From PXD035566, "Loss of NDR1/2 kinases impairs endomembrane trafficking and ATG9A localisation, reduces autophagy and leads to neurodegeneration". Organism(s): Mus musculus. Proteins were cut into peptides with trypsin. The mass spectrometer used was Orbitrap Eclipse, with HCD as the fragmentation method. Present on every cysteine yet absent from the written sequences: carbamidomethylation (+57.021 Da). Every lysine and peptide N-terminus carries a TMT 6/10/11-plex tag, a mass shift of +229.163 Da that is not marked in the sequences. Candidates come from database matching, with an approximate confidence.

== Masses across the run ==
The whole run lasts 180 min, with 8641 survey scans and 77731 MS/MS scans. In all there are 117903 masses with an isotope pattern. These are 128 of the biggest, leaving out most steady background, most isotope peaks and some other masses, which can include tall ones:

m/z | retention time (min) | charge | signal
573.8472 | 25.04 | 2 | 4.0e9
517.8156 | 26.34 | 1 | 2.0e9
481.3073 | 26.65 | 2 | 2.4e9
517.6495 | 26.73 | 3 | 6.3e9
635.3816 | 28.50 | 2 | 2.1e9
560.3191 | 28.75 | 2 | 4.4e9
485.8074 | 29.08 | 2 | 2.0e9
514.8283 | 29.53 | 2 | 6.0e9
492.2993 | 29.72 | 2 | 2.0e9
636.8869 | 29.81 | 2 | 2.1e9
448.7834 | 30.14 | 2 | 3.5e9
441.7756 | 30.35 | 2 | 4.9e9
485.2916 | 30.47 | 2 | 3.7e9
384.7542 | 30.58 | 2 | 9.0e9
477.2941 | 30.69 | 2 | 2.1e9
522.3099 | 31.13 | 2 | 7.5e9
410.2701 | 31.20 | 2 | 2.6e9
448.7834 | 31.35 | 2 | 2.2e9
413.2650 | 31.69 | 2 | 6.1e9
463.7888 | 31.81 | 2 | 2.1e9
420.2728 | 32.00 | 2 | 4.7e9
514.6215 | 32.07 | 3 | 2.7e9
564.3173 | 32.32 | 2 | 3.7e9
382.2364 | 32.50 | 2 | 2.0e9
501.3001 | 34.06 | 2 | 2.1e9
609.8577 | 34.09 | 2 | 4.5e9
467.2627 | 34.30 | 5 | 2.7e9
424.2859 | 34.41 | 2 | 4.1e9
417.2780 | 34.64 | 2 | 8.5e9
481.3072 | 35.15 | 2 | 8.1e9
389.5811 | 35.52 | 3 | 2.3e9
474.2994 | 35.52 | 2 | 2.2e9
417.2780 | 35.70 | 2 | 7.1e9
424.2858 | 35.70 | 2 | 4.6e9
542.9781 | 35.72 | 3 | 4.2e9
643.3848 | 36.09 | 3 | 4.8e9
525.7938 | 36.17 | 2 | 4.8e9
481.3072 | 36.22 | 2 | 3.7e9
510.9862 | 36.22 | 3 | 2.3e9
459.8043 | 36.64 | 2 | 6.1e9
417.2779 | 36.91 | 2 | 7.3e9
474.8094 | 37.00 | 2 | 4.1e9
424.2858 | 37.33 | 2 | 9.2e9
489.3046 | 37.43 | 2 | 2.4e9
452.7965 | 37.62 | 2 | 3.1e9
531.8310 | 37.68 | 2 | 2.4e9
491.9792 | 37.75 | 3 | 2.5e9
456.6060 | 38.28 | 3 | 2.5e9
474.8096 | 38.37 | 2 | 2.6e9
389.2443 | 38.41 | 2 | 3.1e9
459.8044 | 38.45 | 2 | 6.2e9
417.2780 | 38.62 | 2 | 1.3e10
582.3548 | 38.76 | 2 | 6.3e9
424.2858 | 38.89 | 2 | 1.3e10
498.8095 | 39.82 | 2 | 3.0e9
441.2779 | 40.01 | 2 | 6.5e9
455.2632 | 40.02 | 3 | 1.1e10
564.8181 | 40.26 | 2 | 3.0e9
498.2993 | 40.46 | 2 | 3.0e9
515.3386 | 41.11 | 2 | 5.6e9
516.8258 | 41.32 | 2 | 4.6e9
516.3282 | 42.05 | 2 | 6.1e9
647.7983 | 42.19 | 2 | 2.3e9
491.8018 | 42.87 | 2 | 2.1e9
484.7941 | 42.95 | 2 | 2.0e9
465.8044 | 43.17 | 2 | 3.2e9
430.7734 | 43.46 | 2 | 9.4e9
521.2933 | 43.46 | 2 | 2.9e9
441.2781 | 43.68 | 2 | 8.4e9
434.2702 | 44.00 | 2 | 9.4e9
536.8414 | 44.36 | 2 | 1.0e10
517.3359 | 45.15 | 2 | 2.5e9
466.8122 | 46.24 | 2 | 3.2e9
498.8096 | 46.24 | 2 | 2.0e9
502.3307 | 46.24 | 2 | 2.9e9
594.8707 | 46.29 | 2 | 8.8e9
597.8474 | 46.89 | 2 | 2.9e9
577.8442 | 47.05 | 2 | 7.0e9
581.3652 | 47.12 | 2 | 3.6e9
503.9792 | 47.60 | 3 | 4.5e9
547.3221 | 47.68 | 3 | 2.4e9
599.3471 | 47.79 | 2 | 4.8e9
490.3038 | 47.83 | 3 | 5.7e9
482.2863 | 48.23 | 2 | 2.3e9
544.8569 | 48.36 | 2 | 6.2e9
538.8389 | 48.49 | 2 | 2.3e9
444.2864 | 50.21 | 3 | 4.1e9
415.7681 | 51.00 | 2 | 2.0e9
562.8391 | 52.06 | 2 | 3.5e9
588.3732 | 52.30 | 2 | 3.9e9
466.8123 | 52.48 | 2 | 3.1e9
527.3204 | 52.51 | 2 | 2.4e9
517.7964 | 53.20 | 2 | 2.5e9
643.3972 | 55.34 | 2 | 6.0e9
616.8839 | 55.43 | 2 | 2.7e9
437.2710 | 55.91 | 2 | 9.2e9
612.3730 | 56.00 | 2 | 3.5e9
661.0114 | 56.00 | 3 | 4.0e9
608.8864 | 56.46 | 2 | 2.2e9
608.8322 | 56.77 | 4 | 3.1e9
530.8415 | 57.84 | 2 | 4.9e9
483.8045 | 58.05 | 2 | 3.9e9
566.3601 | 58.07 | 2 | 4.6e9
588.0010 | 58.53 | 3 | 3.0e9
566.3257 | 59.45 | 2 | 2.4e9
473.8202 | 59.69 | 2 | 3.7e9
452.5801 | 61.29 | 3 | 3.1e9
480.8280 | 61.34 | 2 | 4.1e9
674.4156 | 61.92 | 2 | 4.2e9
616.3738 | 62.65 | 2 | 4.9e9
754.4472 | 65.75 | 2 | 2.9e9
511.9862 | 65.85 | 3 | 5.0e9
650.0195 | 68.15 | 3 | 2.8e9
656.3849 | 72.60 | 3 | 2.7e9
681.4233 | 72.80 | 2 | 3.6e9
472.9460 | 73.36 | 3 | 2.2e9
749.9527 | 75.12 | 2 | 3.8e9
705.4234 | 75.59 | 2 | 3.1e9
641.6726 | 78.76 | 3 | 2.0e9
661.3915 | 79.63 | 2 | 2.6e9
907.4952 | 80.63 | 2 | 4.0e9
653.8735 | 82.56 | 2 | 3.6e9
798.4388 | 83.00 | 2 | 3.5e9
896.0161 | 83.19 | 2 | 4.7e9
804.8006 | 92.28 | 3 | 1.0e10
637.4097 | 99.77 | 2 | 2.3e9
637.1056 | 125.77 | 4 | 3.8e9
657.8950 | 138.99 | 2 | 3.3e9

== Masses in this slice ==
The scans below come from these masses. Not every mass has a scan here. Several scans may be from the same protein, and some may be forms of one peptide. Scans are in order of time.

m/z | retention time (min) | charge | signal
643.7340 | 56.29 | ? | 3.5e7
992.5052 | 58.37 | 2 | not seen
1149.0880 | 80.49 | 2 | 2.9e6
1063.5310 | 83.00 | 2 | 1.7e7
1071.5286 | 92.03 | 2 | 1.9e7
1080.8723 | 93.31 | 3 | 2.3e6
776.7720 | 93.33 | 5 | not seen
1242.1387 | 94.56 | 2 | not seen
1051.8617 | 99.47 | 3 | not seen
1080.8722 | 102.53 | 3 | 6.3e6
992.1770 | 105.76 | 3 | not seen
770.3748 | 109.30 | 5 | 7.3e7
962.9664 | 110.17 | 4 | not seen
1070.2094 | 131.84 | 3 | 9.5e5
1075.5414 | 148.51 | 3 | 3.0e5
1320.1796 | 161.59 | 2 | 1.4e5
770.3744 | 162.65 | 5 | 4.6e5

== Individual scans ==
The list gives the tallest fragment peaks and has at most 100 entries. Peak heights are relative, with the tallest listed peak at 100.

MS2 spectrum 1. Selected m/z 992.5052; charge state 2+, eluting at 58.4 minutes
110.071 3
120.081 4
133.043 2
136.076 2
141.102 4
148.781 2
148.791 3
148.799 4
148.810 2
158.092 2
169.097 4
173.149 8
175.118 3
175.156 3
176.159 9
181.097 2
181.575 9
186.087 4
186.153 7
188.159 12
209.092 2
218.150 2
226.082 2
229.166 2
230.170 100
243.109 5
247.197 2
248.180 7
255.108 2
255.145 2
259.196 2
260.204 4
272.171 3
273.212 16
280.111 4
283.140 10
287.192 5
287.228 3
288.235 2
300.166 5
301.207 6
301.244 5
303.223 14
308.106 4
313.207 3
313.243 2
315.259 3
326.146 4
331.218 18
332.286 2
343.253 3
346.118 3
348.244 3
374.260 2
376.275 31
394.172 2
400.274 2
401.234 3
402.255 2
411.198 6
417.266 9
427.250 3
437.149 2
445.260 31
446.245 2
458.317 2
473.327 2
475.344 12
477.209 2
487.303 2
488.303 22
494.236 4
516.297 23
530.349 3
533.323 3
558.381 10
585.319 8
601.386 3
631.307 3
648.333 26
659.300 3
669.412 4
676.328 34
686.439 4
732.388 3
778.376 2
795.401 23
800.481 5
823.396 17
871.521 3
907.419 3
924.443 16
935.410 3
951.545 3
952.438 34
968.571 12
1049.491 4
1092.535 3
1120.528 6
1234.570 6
Peak annotations: 376.275 = y1, 475.344 = y2, 331.218 = b1, 445.260 = b2, 516.297 = b3, 676.328 = b4, 823.396 = b5, 952.438 = b6, 1049.491 = b7, 1120.528 = b8, 1234.570 = b9, 458.317 = y2-NH3, 558.381 = y3-CH4SO, 686.439 = y4-CH4SO, 800.481 = y5-CH4SO, 871.521 = y6-CH4SO, 968.571 = y7-CH4SO, 427.250 = b2-H2O, 659.300 = b4-NH3, 935.410 = b6-NH3, 303.223 = a1, 417.266 = a2, 488.303 = a3, 648.333 = a4, 795.401 = a5, 924.443 = a6, 1092.535 = a8, 283.140 = internal PAN, 346.118 = internal NAC, 411.198 = internal PANQ, 437.149 = internal CFE, 120.081 = immonium F, 133.043 = immonium C(cam), 230.170 = tag ion
Candidates, best first:
1. TNACFEPANQM(+15.99)VK (prob. 99%)

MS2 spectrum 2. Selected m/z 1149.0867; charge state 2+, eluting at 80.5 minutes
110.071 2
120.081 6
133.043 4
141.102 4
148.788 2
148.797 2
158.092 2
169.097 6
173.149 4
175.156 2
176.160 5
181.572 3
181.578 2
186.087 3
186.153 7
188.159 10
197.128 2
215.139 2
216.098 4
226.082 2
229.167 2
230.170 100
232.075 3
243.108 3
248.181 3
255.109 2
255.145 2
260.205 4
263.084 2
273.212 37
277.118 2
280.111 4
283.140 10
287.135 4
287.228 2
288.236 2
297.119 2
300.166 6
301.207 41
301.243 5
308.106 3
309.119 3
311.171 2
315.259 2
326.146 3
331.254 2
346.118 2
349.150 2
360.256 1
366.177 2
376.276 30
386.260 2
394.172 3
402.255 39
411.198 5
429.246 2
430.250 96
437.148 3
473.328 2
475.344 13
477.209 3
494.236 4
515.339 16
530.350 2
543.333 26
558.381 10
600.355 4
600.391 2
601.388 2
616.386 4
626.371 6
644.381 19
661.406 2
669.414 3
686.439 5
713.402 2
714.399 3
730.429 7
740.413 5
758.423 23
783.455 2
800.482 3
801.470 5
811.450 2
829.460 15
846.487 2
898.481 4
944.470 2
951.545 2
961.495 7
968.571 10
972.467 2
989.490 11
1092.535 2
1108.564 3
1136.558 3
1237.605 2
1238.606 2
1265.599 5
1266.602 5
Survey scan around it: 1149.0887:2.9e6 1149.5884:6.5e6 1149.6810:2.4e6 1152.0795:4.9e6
Relative to scan 1, the neutral mass is about 313.16 Da heavier. Shared peaks include scan 1's y1 and y2. Moved by the same mass: that scan's b1 to 644.381 (b4 here), b2 to 758.423 (b5 here), b3 to 829.460 (b6 here), b4 to 989.490 (b7 here), b5 to 1136.558 (b8 here).
Peak annotations: 376.276 = y1, 475.344 = y2, 301.207 = b1, 430.250 = b2, 543.333 = b3, 644.381 = b4, 758.423 = b5, 829.460 = b6, 989.490 = b7, 1136.558 = b8, 1265.599 = b9, 558.381 = y3-CH4SO, 686.439 = y4-CH4SO, 800.482 = y5-CH4SO, 968.571 = y7-CH4SO, 626.371 = b4-H2O, 740.413 = b5-H2O, 811.450 = b6-H2O, 972.467 = b7-NH3, 273.212 = a1, 402.255 = a2, 515.339 = a3, 616.386 = a4, 730.429 = a5, 801.470 = a6, 961.495 = a7, 1108.564 = a8, 1237.605 = a9, 141.102 = internal PA-CO, 158.092 = internal NA-CO, 169.097 = internal PA, 186.087 = internal NA, 197.128 = internal IT-H2O, 215.139 = internal IT, 216.098 = internal TN, 232.075 = internal AC, 243.108 = internal NQ, 277.118 = internal FE, 280.111 = internal CF-CO, 283.140 = internal PAN, 287.135 = internal TNA, 308.106 = internal CF, 346.118 = internal NAC, 411.198 = internal PANQ, 437.148 = internal CFE, 120.081 = immonium F, 133.043 = immonium C(cam), 230.170 = tag ion, 1238.606 = a9 13C, 1266.602 = b9 13C
Candidates, best first:
1. AEITNACFEPANQM(+15.99)VK (prob. 95%)

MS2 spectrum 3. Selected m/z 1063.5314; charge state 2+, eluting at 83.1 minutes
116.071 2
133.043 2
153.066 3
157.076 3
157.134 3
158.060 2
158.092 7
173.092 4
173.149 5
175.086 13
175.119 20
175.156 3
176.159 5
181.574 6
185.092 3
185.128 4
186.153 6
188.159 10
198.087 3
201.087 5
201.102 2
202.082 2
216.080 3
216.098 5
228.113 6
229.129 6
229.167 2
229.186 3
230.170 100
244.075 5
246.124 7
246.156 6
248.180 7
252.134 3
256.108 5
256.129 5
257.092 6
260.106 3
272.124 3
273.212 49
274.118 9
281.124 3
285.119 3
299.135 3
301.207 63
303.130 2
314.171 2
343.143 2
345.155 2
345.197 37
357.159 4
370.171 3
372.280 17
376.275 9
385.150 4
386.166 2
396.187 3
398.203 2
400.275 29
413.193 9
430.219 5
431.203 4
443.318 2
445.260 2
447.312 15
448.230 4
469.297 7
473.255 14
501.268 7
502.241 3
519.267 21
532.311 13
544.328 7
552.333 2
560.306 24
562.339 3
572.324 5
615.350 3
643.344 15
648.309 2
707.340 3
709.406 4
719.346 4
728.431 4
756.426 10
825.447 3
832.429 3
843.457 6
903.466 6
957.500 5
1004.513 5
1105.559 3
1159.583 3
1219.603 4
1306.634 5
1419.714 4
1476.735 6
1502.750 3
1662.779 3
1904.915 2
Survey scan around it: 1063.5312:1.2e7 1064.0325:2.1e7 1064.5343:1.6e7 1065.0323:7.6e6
Peak annotations: 175.119 = y1, 246.156 = y2, 448.230 = y3, 519.267 = y4, 648.309 = y5, 719.346 = y6, 832.429 = y7, 903.466 = y8, 1004.513 = y9, 1105.559 = y10, 1219.603 = y11, 1306.634 = y12, 1419.714 = y13, 301.207 = b1, 400.275 = b2, 560.306 = b3, 707.340 = b4, 158.092 = y1-NH3, 229.129 = y2-NH3, 430.219 = y3-H2O, 431.203 = y3-NH3, 502.241 = y4-NH3, 1502.750 = y14-CH4SO, 1662.779 = y15-CH4SO, 643.344 = b4-CH4SO, 756.426 = b5-CH4SO, 843.457 = b6-CH4SO, 957.500 = b7-CH4SO, 273.212 = a1, 372.280 = a2, 532.311 = a3, 272.124 = internal AEA, 285.119 = internal SNT-H2O, 303.130 = internal SNT, 314.171 = internal IAE, 345.155 = internal AW(+15.99)A, 133.043 = immonium C(cam), 230.170 = tag ion
Candidates, best first:
1. AVCM(+15.99)LSNTTAIAEAW(+15.99)AR (prob. 90%)

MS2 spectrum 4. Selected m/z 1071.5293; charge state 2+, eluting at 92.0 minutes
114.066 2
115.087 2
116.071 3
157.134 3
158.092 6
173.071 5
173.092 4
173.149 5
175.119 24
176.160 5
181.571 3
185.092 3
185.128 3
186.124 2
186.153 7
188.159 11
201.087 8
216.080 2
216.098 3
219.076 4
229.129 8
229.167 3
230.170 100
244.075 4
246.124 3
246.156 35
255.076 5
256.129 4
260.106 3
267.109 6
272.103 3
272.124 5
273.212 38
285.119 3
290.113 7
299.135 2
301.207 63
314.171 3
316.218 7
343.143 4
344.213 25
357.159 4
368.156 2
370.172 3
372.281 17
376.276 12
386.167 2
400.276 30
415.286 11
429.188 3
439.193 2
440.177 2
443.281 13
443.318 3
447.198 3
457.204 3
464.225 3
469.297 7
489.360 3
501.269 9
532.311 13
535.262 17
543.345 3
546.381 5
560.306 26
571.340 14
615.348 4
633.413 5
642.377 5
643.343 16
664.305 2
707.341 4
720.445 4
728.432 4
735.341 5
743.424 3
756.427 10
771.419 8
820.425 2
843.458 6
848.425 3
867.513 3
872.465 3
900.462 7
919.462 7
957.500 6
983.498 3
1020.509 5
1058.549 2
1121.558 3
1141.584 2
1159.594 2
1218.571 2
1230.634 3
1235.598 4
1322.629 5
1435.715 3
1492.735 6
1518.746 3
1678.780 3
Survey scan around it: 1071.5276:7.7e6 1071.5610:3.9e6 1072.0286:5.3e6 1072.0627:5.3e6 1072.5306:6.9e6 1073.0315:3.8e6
Relative to scan 3, the neutral mass is about 16.00 Da heavier. Shared peaks include scan 3's b1, b2, b3, b4, y1 and y2. Shifted by that mass: scan 3's y3 to 464.225, y4 to 535.262, y5 to 664.305, y6 to 735.341, y7 to 848.425.
Peak annotations: 175.119 = y1, 246.156 = y2, 464.225 = y3, 535.262 = y4, 664.305 = y5, 735.341 = y6, 848.425 = y7, 919.462 = y8, 1020.509 = y9, 1121.558 = y10, 1235.598 = y11, 1322.629 = y12, 1435.715 = y13, 301.207 = b1, 400.276 = b2, 560.306 = b3, 707.341 = b4, 820.425 = b5, 158.092 = y1-NH3, 229.129 = y2-NH3, 447.198 = y3-NH3, 1218.571 = y11-NH3, 1518.746 = y14-CH4SO, 1678.780 = y15-CH4SO, 643.343 = b4-CH4SO, 756.427 = b5-CH4SO, 843.458 = b6-CH4SO, 957.500 = b7-CH4SO, 1058.549 = b8-CH4SO, 1159.594 = b9-CH4SO, 1230.634 = b10-CH4SO, 273.212 = a1, 372.281 = a2, 532.311 = a3, 157.134 = internal AI-CO, 173.092 = internal TA, 185.128 = internal AI, 201.087 = internal AE, 216.098 = internal NT, 260.106 = internal VC, 272.124 = internal AEA, 290.113 = internal AW(+31.99), 314.171 = internal IAE, 230.170 = tag ion
Candidates, best first:
1. AVCM(+15.99)LSNTTAIAEAW(+31.99)AR (prob. 90%)

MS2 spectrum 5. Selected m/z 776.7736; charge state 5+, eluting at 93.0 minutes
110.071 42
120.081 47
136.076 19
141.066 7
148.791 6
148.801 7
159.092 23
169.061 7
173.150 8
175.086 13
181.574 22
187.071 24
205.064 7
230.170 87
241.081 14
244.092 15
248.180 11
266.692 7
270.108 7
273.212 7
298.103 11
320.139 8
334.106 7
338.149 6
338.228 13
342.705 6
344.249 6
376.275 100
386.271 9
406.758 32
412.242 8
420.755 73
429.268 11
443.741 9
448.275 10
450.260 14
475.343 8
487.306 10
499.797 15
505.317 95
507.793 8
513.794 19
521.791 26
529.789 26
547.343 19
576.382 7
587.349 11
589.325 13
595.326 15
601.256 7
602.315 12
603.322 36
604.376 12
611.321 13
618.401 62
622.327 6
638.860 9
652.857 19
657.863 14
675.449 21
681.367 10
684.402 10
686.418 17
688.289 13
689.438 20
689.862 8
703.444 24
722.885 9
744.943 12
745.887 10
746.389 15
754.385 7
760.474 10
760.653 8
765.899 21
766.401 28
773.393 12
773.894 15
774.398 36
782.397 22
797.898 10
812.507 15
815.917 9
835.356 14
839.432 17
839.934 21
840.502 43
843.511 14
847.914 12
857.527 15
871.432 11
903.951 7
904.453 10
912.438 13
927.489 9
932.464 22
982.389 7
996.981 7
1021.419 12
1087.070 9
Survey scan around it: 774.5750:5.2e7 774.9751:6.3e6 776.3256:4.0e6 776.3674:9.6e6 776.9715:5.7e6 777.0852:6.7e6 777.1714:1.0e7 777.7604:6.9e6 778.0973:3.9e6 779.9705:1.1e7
Peak annotations: 376.275 = y1, 505.317 = y2, 618.401 = y3, 689.438 = y4, 760.474 = y5, 689.862 = y10++, 754.385 = y11++, 797.898 = y12++, 871.432 = y13++, 386.271 = b1, 604.376 = b3, 703.444 = b4, 840.502 = b5, 420.755 = b5++, 529.789 = b6++, 611.321 = b7++, 782.397 = b11++, 847.914 = b12++, 912.438 = b13++, 487.306 = y2-H2O, 843.511 = y6-CH4SO, 657.863 = y10-CH4SO++, 765.899 = y12-CH4SO++, 839.432 = y13-CH4SO++, 587.349 = b3-NH3, 686.418 = b4-NH3, 412.242 = b5-NH3++, 602.315 = b7-H2O++, 773.393 = b11-H2O++, 576.382 = a3, 675.449 = a4, 812.507 = a5, 169.061 = internal GE-H2O, 187.071 = internal GE, 244.092 = internal GEG, 334.106 = internal DM(+15.99)A, 110.071 = immonium H, 120.081 = immonium F, 136.076 = immonium Y, 159.092 = immonium W, 230.170 = tag ion, 766.401 = y12-CH4SO++ 13C, 773.894 = b11-H2O++ 13C, 839.934 = y13-CH4SO++ 13C
Candidates, best first:
1. RAFVHW(+31.99)YVGEGMEEGEFSEAREDM(+15.99)AALEK (prob. 75%)
2. RAFVHWYVGEGM(+31.99)EEGEFSEAREDM(+15.99)AALEK (prob. 10%)
3. something else (prob. 15%)
Too few site-determining ions to place the modification firmly.

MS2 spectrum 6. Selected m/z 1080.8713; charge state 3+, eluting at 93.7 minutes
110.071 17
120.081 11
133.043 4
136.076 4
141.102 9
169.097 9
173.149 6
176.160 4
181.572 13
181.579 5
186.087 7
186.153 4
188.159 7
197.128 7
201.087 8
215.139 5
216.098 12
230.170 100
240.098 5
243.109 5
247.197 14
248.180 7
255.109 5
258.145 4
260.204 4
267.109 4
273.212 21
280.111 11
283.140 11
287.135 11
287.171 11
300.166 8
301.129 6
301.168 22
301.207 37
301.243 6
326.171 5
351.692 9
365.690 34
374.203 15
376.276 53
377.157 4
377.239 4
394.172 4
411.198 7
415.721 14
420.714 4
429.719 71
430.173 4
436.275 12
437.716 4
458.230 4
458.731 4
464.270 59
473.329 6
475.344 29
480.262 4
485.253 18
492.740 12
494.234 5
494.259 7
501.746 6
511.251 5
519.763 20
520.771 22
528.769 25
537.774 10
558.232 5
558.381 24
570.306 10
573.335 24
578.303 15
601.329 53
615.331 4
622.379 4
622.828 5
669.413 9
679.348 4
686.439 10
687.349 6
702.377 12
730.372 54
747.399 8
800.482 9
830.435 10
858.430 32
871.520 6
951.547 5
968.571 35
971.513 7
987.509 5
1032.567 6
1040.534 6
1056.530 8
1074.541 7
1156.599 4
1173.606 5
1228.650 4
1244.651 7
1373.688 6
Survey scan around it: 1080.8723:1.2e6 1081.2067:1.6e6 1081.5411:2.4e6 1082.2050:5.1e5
Peak annotations: -
Candidates, best first: unknown

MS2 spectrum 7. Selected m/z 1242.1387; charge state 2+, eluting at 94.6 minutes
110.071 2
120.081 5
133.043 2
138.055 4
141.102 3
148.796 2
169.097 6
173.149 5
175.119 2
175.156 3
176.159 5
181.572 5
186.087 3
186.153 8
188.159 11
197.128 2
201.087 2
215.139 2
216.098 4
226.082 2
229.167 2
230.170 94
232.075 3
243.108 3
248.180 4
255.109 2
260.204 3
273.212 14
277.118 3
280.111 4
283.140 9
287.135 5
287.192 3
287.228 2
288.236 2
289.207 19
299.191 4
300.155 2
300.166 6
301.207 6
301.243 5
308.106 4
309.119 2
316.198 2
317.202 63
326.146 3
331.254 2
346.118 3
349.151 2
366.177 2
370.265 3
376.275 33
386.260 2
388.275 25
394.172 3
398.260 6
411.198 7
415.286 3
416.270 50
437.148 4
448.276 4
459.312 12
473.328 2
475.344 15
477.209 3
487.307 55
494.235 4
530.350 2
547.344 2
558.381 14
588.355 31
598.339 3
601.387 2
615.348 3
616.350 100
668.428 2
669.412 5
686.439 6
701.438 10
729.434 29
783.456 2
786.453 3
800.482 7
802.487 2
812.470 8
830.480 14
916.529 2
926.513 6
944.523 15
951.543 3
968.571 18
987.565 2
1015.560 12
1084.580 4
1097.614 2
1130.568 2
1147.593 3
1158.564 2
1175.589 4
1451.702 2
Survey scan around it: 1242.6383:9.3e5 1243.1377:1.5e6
Compared with scan 2, the neutral mass is about 186.10 Da heavier. Shared peaks include that scan's y1 and y2. Shifted by that mass: that scan's b1 to 487.307 (b3 here), b2 to 616.350 (b4 here), b3 to 729.434 (b5 here), b4 to 830.480 (b6 here), b5 to 944.523 (b7 here).
Peak annotations: 376.275 = y1, 475.344 = y2, 317.202 = b1, 416.270 = b2, 487.307 = b3, 616.350 = b4, 729.434 = b5, 830.480 = b6, 944.523 = b7, 1015.560 = b8, 1175.589 = b9, 1451.702 = b11, 558.381 = y3-CH4SO, 686.439 = y4-CH4SO, 800.482 = y5-CH4SO, 968.571 = y7-CH4SO, 1097.614 = y8-CH4SO, 398.260 = b2-H2O, 598.339 = b4-H2O, 812.470 = b6-H2O, 926.513 = b7-H2O, 1158.564 = b9-NH3, 289.207 = a1, 388.275 = a2, 459.312 = a3, 588.355 = a4, 701.438 = a5, 802.487 = a6, 916.529 = a7, 987.565 = a8, 1147.593 = a9, 141.102 = internal PA-CO, 169.097 = internal PA, 186.087 = internal NA, 197.128 = internal IT-H2O, 201.087 = internal AE, 215.139 = internal IT, 216.098 = internal TN, 232.075 = internal AC, 243.108 = internal NQ, 277.118 = internal FE, 280.111 = internal CF-CO, 283.140 = internal PAN, 287.135 = internal TNA, 300.155 = internal VAE, 308.106 = internal CF, 346.118 = internal NAC, 411.198 = internal PANQ, 437.148 = internal CFE, 120.081 = immonium F, 133.043 = immonium C(cam), 230.170 = tag ion
Candidates, best first:
1. SVAEITNACFEPANQM(+15.99)VK (prob. 95%)

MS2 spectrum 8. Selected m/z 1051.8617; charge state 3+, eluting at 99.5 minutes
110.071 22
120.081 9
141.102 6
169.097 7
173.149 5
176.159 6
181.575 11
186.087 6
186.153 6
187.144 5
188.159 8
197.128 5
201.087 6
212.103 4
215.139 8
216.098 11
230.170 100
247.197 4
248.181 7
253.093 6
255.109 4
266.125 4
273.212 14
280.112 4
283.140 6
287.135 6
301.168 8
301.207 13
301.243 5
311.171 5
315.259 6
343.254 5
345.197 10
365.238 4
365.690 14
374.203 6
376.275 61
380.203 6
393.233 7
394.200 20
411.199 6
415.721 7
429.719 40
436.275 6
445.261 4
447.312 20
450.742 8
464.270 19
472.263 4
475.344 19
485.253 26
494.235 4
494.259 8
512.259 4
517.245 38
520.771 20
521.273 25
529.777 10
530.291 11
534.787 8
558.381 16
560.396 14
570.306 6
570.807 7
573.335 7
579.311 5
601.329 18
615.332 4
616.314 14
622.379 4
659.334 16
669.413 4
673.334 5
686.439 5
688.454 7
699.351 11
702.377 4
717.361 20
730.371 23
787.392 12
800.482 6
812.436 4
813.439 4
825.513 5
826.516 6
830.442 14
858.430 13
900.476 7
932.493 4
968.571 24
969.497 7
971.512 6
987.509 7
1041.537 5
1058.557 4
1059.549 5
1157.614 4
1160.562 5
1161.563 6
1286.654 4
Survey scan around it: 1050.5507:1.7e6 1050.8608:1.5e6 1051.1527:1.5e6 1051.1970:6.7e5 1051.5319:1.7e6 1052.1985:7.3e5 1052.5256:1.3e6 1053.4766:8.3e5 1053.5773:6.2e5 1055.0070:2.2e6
Against scan 7, this peptide measures about 670.30 Da heavier. Shared peaks include that scan's y1 and y2. Moved by the same mass: that scan's b1 to 987.509 (b6 here), b3 to 1157.614 (b8 here), b4 to 1286.654 (b9 here).
Peak annotations: 376.275 = y1, 475.344 = y2, 622.379 = y3, 393.233 = b1, 530.291 = b2, 659.334 = b3, 787.392 = b4, 394.200 = b4++, 900.476 = b5, 450.742 = b5++, 987.509 = b6, 494.259 = b6++, 1157.614 = b8, 579.311 = b8++, 1286.654 = b9, 558.381 = y3-CH4SO, 686.439 = y4-CH4SO, 800.482 = y5-CH4SO, 968.571 = y7-CH4SO, 969.497 = b6-H2O, 485.253 = b6-H2O++, 534.787 = b7-H2O++, 570.306 = b8-H2O++, 365.238 = a1, 283.140 = internal PAN, 287.135 = internal TNA, 411.199 = internal PANQ, 110.071 = immonium H, 120.081 = immonium F, 230.170 = tag ion, 570.807 = b8-H2O++ 13C
Candidates, best first:
1. YHEQLSVAEITNACFEPANQM(+15.99)VK (prob. 98%)

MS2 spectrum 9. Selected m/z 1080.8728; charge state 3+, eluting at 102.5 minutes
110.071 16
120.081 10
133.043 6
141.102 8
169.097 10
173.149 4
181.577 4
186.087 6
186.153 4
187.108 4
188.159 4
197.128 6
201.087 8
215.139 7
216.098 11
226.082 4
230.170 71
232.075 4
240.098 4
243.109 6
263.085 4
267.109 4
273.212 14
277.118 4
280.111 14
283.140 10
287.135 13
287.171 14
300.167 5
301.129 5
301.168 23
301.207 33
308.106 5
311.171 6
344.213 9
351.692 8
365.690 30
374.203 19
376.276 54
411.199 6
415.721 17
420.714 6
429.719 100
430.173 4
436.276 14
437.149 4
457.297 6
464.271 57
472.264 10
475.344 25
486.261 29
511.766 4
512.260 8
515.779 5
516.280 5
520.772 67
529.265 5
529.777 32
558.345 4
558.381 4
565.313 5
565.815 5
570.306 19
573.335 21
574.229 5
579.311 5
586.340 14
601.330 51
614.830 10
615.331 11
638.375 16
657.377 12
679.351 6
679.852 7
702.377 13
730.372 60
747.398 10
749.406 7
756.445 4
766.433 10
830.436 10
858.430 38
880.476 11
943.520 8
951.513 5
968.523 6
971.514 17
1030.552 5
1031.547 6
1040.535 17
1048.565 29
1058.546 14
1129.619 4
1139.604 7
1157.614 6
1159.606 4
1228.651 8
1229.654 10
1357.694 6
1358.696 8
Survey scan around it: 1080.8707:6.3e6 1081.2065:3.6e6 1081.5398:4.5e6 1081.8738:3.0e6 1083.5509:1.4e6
Relative to scan 2, this peptide measures about 943.44 Da heavier. The peaks in common include scan 2's b1, y1 and y2.
Peak annotations: 376.276 = y1, 475.344 = y2, 638.375 = y3, 766.433 = y4, 880.476 = y5, 951.513 = y6, 1048.565 = y7, 301.207 = b1, 464.271 = b2, 601.330 = b3, 301.168 = b3++, 730.372 = b4, 365.690 = b4++, 858.430 = b5, 429.719 = b5++, 971.514 = b6, 486.261 = b6++, 1058.546 = b7, 529.777 = b7++, 1157.614 = b8, 579.311 = b8++, 1228.651 = b9, 614.830 = b9++, 1357.694 = b10, 679.351 = b10++, 749.406 = y4-NH3, 1031.547 = y7-NH3, 1159.606 = y8-H2O, 420.714 = b5-H2O++, 1040.535 = b7-H2O, 520.772 = b7-H2O++, 1139.604 = b8-H2O, 570.306 = b8-H2O++, 273.212 = a1, 436.276 = a2, 573.335 = a3, 702.377 = a4, 830.436 = a5, 943.520 = a6, 1030.552 = a7, 1129.619 = a8, 141.102 = internal PA-CO, 169.097 = internal PA, 186.087 = internal NA, 187.108 = internal SV, 197.128 = internal IT-H2O, 201.087 = internal AE, 215.139 = internal IT, 216.098 = internal TN, 232.075 = internal AC, 243.109 = internal NQ, 267.109 = internal HE, 277.118 = internal FE, 280.111 = internal CF-CO, 283.140 = internal PAN, 287.135 = internal TNA, 301.129 = internal YH, 308.106 = internal CF, 411.199 = internal PANQ, 430.173 = internal YHE, 437.149 = internal CFE, 574.229 = internal PANQM(+31.99), 110.071 = immonium H, 120.081 = immonium F, 133.043 = immonium C(cam), 230.170 = tag ion, 615.331 = b9++ 13C, 679.852 = b10++ 13C, 1229.654 = b9 13C, 1358.696 = b10 13C
Candidates, best first:
1. AYHEQLSVAEITNACFEPANQM(+31.99)VK (prob. 90%)

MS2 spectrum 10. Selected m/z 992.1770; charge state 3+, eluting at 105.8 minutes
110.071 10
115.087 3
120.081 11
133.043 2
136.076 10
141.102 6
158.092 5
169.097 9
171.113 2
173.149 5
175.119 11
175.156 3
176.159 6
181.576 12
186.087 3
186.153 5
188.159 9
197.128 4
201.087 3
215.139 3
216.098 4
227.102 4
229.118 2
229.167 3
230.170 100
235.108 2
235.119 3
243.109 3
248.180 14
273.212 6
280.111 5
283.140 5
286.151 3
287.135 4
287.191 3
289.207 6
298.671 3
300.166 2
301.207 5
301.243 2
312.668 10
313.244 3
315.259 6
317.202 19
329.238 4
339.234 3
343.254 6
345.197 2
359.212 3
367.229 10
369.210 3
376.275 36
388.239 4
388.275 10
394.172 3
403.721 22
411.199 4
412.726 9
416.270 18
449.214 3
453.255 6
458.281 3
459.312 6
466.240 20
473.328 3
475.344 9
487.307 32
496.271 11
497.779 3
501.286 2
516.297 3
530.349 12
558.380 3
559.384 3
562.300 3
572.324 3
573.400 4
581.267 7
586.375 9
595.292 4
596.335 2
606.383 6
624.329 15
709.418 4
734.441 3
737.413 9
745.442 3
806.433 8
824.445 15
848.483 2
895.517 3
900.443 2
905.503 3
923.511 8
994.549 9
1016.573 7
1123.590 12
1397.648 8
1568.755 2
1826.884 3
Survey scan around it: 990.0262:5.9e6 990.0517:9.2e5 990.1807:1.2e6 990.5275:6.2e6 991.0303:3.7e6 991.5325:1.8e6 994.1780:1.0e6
Peak annotations: 376.275 = y1, 475.344 = y2, 606.383 = y3, 734.441 = y4, 848.483 = y5, 1016.573 = y7, 367.229 = b1, 496.271 = b2, 624.329 = b3, 312.668 = b3++, 737.413 = b4, 369.210 = b4++, 824.445 = b5, 412.726 = b5++, 923.511 = b6, 994.549 = b7, 497.779 = b7++, 1123.590 = b8, 562.300 = b8++, 359.212 = y4-NH3++, 806.433 = b5-H2O, 403.721 = b5-H2O++, 905.503 = b6-H2O, 453.255 = b6-H2O++, 339.234 = a1, 596.335 = a3, 709.418 = a4, 895.517 = a6, 283.140 = internal PAN, 287.135 = internal TNA, 411.199 = internal PANQ, 110.071 = immonium H, 120.081 = immonium F, 133.043 = immonium C(cam), 230.170 = tag ion
Candidates, best first:
1. HEQLSVAEITNACFEPANQMVK (prob. 99%)

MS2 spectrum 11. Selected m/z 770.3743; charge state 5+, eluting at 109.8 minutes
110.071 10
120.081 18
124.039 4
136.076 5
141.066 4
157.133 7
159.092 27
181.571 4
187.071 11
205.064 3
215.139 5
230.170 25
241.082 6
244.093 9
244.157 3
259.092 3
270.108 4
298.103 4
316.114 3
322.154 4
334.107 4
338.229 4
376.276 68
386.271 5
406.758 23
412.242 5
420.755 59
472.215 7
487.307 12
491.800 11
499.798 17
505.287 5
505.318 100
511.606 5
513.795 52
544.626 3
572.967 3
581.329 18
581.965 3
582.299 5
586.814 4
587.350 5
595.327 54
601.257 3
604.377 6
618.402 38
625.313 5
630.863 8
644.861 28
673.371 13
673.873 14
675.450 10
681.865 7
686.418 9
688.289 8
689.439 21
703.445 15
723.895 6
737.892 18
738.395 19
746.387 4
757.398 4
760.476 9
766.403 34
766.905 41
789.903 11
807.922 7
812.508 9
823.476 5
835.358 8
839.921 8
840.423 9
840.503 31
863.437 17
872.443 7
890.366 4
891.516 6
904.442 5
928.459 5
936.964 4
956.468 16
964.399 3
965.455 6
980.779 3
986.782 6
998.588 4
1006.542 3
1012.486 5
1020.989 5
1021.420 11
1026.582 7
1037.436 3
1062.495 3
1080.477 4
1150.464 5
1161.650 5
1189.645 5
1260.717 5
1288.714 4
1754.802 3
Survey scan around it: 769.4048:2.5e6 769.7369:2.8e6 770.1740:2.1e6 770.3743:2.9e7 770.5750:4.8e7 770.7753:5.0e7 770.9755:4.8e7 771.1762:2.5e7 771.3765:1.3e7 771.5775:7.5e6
Peak annotations: 376.276 = y1, 505.318 = y2, 618.402 = y3, 689.439 = y4, 760.476 = y5, 891.516 = y6, 1006.542 = y7, 681.865 = y10++, 746.387 = y11++, 789.903 = y12++, 863.437 = y13++, 956.468 = y15++, 1020.989 = y16++, 386.271 = b1, 604.377 = b3, 703.445 = b4, 840.503 = b5, 420.755 = b5++, 1026.582 = b6, 513.795 = b6++, 1189.645 = b7, 595.327 = b7++, 1288.714 = b8, 644.861 = b8++, 673.371 = b9++, 737.892 = b10++, 766.403 = b11++, 839.921 = b12++, 904.442 = b13++, 487.307 = y2-H2O, 244.157 = y2-H2O++, 1012.486 = y16-NH3++, 587.350 = b3-NH3, 686.418 = b4-NH3, 823.476 = b5-NH3, 412.242 = b5-NH3++, 505.287 = b6-NH3++, 586.814 = b7-NH3++, 757.398 = b11-H2O++, 675.450 = a4, 812.508 = a5, 998.588 = a6, 1161.650 = a7, 1260.717 = a8, 187.071 = internal GE, 205.064 = internal GM(+15.99), 241.082 = internal EE-H2O, 244.093 = internal GEG, 259.092 = internal EE, 298.103 = internal EEG-H2O, 316.114 = internal EEG, 334.107 = internal EGM(+15.99), 472.215 = internal ARED, 110.071 = immonium H, 120.081 = immonium F, 136.076 = immonium Y, 159.092 = immonium W, 230.170 = tag ion, 673.873 = b9++ 13C, 738.395 = b10++ 13C, 766.905 = b11++ 13C, 840.423 = b12++ 13C
Candidates, best first:
1. RAFVHWYVGEGM(+15.99)EEGEFSEAREDMAALEK (prob. 99%)

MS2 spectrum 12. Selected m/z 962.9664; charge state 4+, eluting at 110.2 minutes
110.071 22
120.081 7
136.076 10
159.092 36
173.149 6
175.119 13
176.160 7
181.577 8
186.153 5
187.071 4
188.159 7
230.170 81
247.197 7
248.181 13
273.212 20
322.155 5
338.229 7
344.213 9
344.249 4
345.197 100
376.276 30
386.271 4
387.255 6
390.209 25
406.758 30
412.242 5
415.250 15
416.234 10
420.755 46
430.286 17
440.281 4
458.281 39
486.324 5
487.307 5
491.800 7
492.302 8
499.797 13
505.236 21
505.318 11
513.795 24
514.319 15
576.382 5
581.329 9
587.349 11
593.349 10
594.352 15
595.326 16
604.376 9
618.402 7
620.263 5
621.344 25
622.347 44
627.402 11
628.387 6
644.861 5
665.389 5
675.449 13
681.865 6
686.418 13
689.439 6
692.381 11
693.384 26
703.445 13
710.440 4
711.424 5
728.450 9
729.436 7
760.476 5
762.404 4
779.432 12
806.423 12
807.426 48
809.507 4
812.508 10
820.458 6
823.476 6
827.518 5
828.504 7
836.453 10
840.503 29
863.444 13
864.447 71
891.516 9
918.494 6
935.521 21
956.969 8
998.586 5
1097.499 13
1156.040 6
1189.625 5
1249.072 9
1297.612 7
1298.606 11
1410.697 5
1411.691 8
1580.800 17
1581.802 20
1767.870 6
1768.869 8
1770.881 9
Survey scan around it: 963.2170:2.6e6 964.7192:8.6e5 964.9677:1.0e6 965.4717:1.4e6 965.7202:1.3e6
Peak annotations: 376.276 = y1, 505.318 = y2, 618.402 = y3, 689.439 = y4, 760.476 = y5, 891.516 = y6, 681.865 = y10++, 863.444 = y13++, 386.271 = b1, 604.376 = b3, 703.445 = b4, 840.503 = b5, 420.755 = b5++, 513.795 = b6++, 595.326 = b7++, 644.861 = b8++, 487.307 = y2-H2O, 440.281 = b2-NH3, 587.349 = b3-NH3, 686.418 = b4-NH3, 823.476 = b5-NH3, 412.242 = b5-NH3++, 576.382 = a3, 675.449 = a4, 812.508 = a5, 110.071 = immonium H, 120.081 = immonium F, 136.076 = immonium Y, 159.092 = immonium W, 230.170 = tag ion
Candidates, best first:
1. RAFVHWYVGEGM(+15.99)EEGEFSEAREDMAALEK with an M+1 precursor (prob. 98%)

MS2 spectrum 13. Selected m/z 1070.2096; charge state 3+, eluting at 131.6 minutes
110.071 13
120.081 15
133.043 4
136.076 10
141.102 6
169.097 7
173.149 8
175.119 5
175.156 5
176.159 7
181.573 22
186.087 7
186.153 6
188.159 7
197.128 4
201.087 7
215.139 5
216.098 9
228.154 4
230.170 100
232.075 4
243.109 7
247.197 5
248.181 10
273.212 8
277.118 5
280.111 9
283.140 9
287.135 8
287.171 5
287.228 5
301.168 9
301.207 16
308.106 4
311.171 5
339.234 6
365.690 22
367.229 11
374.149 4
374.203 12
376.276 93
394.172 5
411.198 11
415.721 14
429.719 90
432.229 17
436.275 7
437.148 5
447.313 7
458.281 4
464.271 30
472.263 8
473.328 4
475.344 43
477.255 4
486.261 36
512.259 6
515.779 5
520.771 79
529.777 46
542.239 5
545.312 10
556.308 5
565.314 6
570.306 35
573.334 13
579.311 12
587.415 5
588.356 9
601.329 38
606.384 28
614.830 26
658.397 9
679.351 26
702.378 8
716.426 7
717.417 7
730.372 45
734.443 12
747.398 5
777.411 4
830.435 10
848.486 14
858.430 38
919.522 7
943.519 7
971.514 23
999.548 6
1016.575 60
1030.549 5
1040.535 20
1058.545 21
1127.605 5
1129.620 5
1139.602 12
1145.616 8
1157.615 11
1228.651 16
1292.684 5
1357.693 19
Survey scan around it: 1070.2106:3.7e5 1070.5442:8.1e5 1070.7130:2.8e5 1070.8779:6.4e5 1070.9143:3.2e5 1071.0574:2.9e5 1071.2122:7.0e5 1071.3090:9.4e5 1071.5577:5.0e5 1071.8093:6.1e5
Relative to scan 9, the neutral mass is about 31.99 Da lighter. The peaks in common include that scan's b8, b8++, b9, b9++, b10, b10++, y1 and y2. Moved by the same mass: that scan's y3 to 606.384, y4 to 734.443, y5 to 848.486, y6 to 919.522, y7 to 1016.575.
Peak annotations: 376.276 = y1, 475.344 = y2, 606.384 = y3, 734.443 = y4, 848.486 = y5, 919.522 = y6, 1016.575 = y7, 1145.616 = y8, 1292.684 = y9, 301.207 = b1, 464.271 = b2, 601.329 = b3, 301.168 = b3++, 730.372 = b4, 365.690 = b4++, 858.430 = b5, 429.719 = b5++, 971.514 = b6, 486.261 = b6++, 1058.545 = b7, 529.777 = b7++, 1157.615 = b8, 579.311 = b8++, 1228.651 = b9, 614.830 = b9++, 1357.693 = b10, 679.351 = b10++, 717.417 = y4-NH3, 999.548 = y7-NH3, 1127.605 = y8-H2O, 477.255 = b6-H2O++, 1040.535 = b7-H2O, 520.771 = b7-H2O++, 1139.602 = b8-H2O, 570.306 = b8-H2O++, 777.411 = b12-H2O++, 273.212 = a1, 436.275 = a2, 573.334 = a3, 702.378 = a4, 830.435 = a5, 943.519 = a6, 1030.549 = a7, 1129.620 = a8, 141.102 = internal PA-CO, 169.097 = internal PA, 186.087 = internal NA, 197.128 = internal IT-H2O, 201.087 = internal AE, 215.139 = internal IT, 216.098 = internal TN, 232.075 = internal AC, 243.109 = internal NQ, 277.118 = internal FE, 280.111 = internal CF-CO, 283.140 = internal PAN, 287.135 = internal TNA, 308.106 = internal CF, 374.149 = internal NQM, 411.198 = internal PANQ, 437.148 = internal CFE, 542.239 = internal PANQM, 110.071 = immonium H, 120.081 = immonium F, 133.043 = immonium C(cam), 136.076 = immonium Y, 230.170 = tag ion
Candidates, best first:
1. AYHEQLSVAEITNACFEPANQMVK (prob. 99%)

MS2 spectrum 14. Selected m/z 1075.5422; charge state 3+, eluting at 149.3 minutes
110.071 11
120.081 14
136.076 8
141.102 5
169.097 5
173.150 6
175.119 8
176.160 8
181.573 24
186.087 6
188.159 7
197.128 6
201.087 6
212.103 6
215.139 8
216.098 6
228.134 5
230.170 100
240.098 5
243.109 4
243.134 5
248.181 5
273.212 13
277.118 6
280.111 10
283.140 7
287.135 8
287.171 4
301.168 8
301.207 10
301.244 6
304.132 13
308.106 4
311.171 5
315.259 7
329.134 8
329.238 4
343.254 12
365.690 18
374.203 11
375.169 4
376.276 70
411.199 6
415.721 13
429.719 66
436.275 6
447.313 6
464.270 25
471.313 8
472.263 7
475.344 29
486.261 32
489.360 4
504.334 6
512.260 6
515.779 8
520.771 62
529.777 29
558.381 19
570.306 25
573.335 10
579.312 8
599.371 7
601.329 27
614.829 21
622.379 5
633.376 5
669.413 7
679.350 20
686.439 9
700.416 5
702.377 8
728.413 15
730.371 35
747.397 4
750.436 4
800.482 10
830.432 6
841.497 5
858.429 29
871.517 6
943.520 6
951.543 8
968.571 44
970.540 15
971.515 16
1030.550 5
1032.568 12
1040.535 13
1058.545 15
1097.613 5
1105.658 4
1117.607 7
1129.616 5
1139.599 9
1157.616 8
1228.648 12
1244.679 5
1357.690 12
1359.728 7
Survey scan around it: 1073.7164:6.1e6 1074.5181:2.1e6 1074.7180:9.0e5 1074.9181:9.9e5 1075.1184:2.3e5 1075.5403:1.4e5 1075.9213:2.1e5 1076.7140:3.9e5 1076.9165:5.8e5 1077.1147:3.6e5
Relative to scan 13, the neutral mass is about 16.00 Da heavier. Shared peaks include that scan's b8, b8++, b9, b9++, b10, b10++, y1 and y2. Shifted by that mass: scan 13's y3 to 622.379, y4 to 750.436, y7 to 1032.568.
Peak annotations: 376.276 = y1, 475.344 = y2, 622.379 = y3, 750.436 = y4, 1032.568 = y7, 301.207 = b1, 464.270 = b2, 601.329 = b3, 301.168 = b3++, 730.371 = b4, 365.690 = b4++, 858.429 = b5, 429.719 = b5++, 971.515 = b6, 486.261 = b6++, 1058.545 = b7, 529.777 = b7++, 1157.616 = b8, 579.312 = b8++, 1228.648 = b9, 614.829 = b9++, 1357.690 = b10, 679.350 = b10++, 558.381 = y3-CH4SO, 686.439 = y4-CH4SO, 800.482 = y5-CH4SO, 871.517 = y6-CH4SO, 968.571 = y7-CH4SO, 1097.613 = y8-CH4SO, 1244.679 = y9-CH4SO, 1040.535 = b7-H2O, 520.771 = b7-H2O++, 1139.599 = b8-H2O, 570.306 = b8-H2O++, 273.212 = a1, 436.275 = a2, 573.335 = a3, 702.377 = a4, 830.432 = a5, 943.520 = a6, 1030.550 = a7, 1129.616 = a8, 141.102 = internal PA-CO, 169.097 = internal PA, 186.087 = internal NA, 197.128 = internal IT-H2O, 201.087 = internal AE, 215.139 = internal IT, 216.098 = internal TN, 243.109 = internal NQ, 243.134 = internal EI, 277.118 = internal FE, 280.111 = internal CF-CO, 283.140 = internal PAN, 287.135 = internal TNA, 308.106 = internal CF, 375.169 = internal QM(+15.99)V, 411.199 = internal PANQ, 110.071 = immonium H, 120.081 = immonium F, 136.076 = immonium Y, 230.170 = tag ion
Candidates, best first:
1. AYHEQLSVAEITNACFEPANQM(+15.99)VK (prob. 99%)

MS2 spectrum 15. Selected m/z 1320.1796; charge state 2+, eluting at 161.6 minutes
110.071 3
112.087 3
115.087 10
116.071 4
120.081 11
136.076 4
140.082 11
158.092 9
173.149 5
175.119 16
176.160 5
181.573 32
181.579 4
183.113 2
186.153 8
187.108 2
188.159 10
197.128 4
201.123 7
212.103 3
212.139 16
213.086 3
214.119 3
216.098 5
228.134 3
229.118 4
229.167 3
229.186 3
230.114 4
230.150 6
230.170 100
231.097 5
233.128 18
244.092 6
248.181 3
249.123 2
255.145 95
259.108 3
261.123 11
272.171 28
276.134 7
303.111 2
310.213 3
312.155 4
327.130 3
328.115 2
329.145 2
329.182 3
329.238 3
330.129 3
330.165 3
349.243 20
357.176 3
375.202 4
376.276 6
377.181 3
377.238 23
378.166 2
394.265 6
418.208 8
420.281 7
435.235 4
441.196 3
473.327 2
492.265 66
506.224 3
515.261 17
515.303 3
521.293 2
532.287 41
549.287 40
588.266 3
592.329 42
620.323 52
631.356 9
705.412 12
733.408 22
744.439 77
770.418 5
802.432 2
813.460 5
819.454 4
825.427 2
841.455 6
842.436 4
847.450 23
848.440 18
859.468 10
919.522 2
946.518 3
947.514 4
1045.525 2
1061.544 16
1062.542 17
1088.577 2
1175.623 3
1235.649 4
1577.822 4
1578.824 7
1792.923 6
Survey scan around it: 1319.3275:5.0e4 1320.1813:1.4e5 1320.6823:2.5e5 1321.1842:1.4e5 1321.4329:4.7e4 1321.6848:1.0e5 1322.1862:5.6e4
Peak annotations: 175.119 = y1, 272.171 = y2, 435.235 = y3, 532.287 = y4, 631.356 = y5, 744.439 = y6, 859.468 = y7, 1088.577 = y9, 1235.649 = y10, 1578.824 = y13, 1792.923 = y15, 377.238 = b1, 492.265 = b2, 549.287 = b3, 620.323 = b4, 733.408 = b5, 847.450 = b6, 946.518 = b7, 1061.544 = b8, 158.092 = y1-NH3, 255.145 = y2-NH3, 418.208 = y3-NH3, 515.261 = y4-NH3, 842.436 = y7-NH3, 349.243 = a1, 521.293 = a3, 592.329 = a4, 705.412 = a5, 819.454 = a6, 197.128 = internal VP, 201.123 = internal DL-CO, 212.103 = internal QT-H2O, 213.086 = internal TE-H2O, 214.119 = internal NV, 228.134 = internal LN, 229.118 = internal DL, 230.114 = internal QT, 231.097 = internal TE, 233.128 = internal PY-CO, 244.092 = internal DGA, 261.123 = internal PY, 276.134 = internal FQ, 310.213 = internal LVP, 312.155 = internal DLT-H2O, 329.145 = internal NVD, 330.165 = internal DLT, 357.176 = internal DGAL, 377.181 = internal FQT, 378.166 = internal TEF, 506.224 = internal TEFQ, 112.087 = immonium R-NH3, 120.081 = immonium F, 136.076 = immonium Y, 230.170 = tag ion, 1062.542 = b8 13C
Candidates, best first:
1. FDGALNVDLTEFQTN(+0.98)LVPYPR (prob. 99%)

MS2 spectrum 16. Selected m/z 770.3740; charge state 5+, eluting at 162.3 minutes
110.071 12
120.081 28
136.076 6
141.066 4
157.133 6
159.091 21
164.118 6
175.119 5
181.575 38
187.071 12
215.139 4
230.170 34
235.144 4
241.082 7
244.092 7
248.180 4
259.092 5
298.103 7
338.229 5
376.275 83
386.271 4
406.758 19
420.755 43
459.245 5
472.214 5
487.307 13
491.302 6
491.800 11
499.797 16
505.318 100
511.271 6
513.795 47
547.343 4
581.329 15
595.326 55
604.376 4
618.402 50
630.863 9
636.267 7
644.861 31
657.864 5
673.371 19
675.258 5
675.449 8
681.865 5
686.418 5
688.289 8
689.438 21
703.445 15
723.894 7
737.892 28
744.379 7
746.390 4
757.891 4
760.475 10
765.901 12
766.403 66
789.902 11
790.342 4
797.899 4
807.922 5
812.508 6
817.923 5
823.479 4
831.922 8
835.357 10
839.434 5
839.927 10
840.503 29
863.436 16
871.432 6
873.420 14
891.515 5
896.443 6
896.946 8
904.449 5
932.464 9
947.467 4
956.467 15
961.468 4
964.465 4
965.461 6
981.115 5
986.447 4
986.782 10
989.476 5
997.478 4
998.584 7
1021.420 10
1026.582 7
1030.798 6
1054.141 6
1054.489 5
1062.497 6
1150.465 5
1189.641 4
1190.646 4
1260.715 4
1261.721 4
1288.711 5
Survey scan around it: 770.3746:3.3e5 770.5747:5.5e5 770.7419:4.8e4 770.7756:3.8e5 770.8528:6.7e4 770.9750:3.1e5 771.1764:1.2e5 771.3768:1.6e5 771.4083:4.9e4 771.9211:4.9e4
The same precursor as scan 11, but 52 min later. Recurring here: scan 11's y4, y5, y6, y10++, y11++, y12++, y13++ and y15++.
Peak annotations: 376.275 = y1, 505.318 = y2, 618.402 = y3, 689.438 = y4, 760.475 = y5, 891.515 = y6, 681.865 = y10++, 746.390 = y11++, 789.902 = y12++, 863.436 = y13++, 956.467 = y15++, 386.271 = b1, 604.376 = b3, 703.445 = b4, 840.503 = b5, 420.755 = b5++, 1026.582 = b6, 513.795 = b6++, 1189.641 = b7, 595.326 = b7++, 1288.711 = b8, 644.861 = b8++, 673.371 = b9++, 737.892 = b10++, 766.403 = b11++, 511.271 = b11+++, 839.927 = b12++, 904.449 = b13++, 997.478 = b15++, 986.447 = b23+++, 487.307 = y2-H2O, 947.467 = y15-H2O++, 686.418 = b4-NH3, 823.479 = b5-NH3, 757.891 = b11-NH3++, 675.449 = a4, 812.508 = a5, 998.584 = a6, 1260.715 = a8, 187.071 = internal GE, 241.082 = internal EE-H2O, 244.092 = internal GEG, 259.092 = internal EE, 472.214 = internal ARED, 110.071 = immonium H, 120.081 = immonium F, 136.076 = immonium Y, 159.091 = immonium W, 230.170 = tag ion, 986.782 = b23+++ 13C, 1190.646 = b7 13C, 1261.721 = a8 13C
Candidates, best first:
1. RAFVHWYVGEGM(+15.99)EEGEFSEAREDMAALEK (prob. 90%)
2. RAFVHWYVGEGMEEGEFSEAREDM(+15.99)AALEK (prob. 10%)
Too few site-determining ions to place the modification firmly.

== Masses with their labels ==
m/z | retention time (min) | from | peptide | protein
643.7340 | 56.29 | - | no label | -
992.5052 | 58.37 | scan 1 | TNACFEPANQM(+15.99)VK | Tuba1a (or a close relative)
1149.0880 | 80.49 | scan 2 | AEITNACFEPANQM(+15.99)VK | Tuba1a (or a close relative)
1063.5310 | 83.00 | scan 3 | AVCM(+15.99)LSNTTAIAEAW(+15.99)AR | Tuba1a (or a close relative)
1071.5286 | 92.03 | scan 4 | AVCM(+15.99)LSNTTAIAEAW(+31.99)AR | Tuba1a (or a close relative)
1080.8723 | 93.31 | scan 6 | no label | -
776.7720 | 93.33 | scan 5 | RAFVHW(+31.99)YVGEGMEEGEFSEAREDM(+15.99)AALEK (site uncertain) | Tuba1a (or a close relative)
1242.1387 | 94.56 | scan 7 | SVAEITNACFEPANQM(+15.99)VK | Tuba1a (or a close relative)
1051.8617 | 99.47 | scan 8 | YHEQLSVAEITNACFEPANQM(+15.99)VK | Tuba1a (or a close relative)
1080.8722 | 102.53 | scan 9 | AYHEQLSVAEITNACFEPANQM(+31.99)VK | Tuba1a (or a close relative)
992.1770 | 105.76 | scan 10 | HEQLSVAEITNACFEPANQMVK | Tuba1a (or a close relative)
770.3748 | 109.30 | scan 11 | RAFVHWYVGEGM(+15.99)EEGEFSEAREDMAALEK | Tuba1a (or a close relative)
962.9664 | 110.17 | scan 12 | RAFVHWYVGEGM(+15.99)EEGEFSEAREDMAALEK with an M+1 precursor | Tuba1a (or a close relative)
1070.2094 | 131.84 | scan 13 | AYHEQLSVAEITNACFEPANQMVK | Tuba1a (or a close relative)
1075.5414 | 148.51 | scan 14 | AYHEQLSVAEITNACFEPANQM(+15.99)VK | Tuba1a (or a close relative)
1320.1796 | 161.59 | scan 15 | FDGALNVDLTEFQTN(+0.98)LVPYPR | Tuba1a (or a close relative)
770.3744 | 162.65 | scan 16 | RAFVHWYVGEGM(+15.99)EEGEFSEAREDMAALEK (site uncertain) | Tuba1a (or a close relative)

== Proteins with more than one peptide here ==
- Scans 1, 2, 3, 4, 5, 7, 8, 9, 10, 11, 12, 13, 14, 15 and 16: 9 peptides of Tubulin alpha-1A chain (Tuba1a, P68369). These scans cover residues 244-264, 281-304, 374-390 and 402-430 of its 451 residues. Each could also come from a close relative.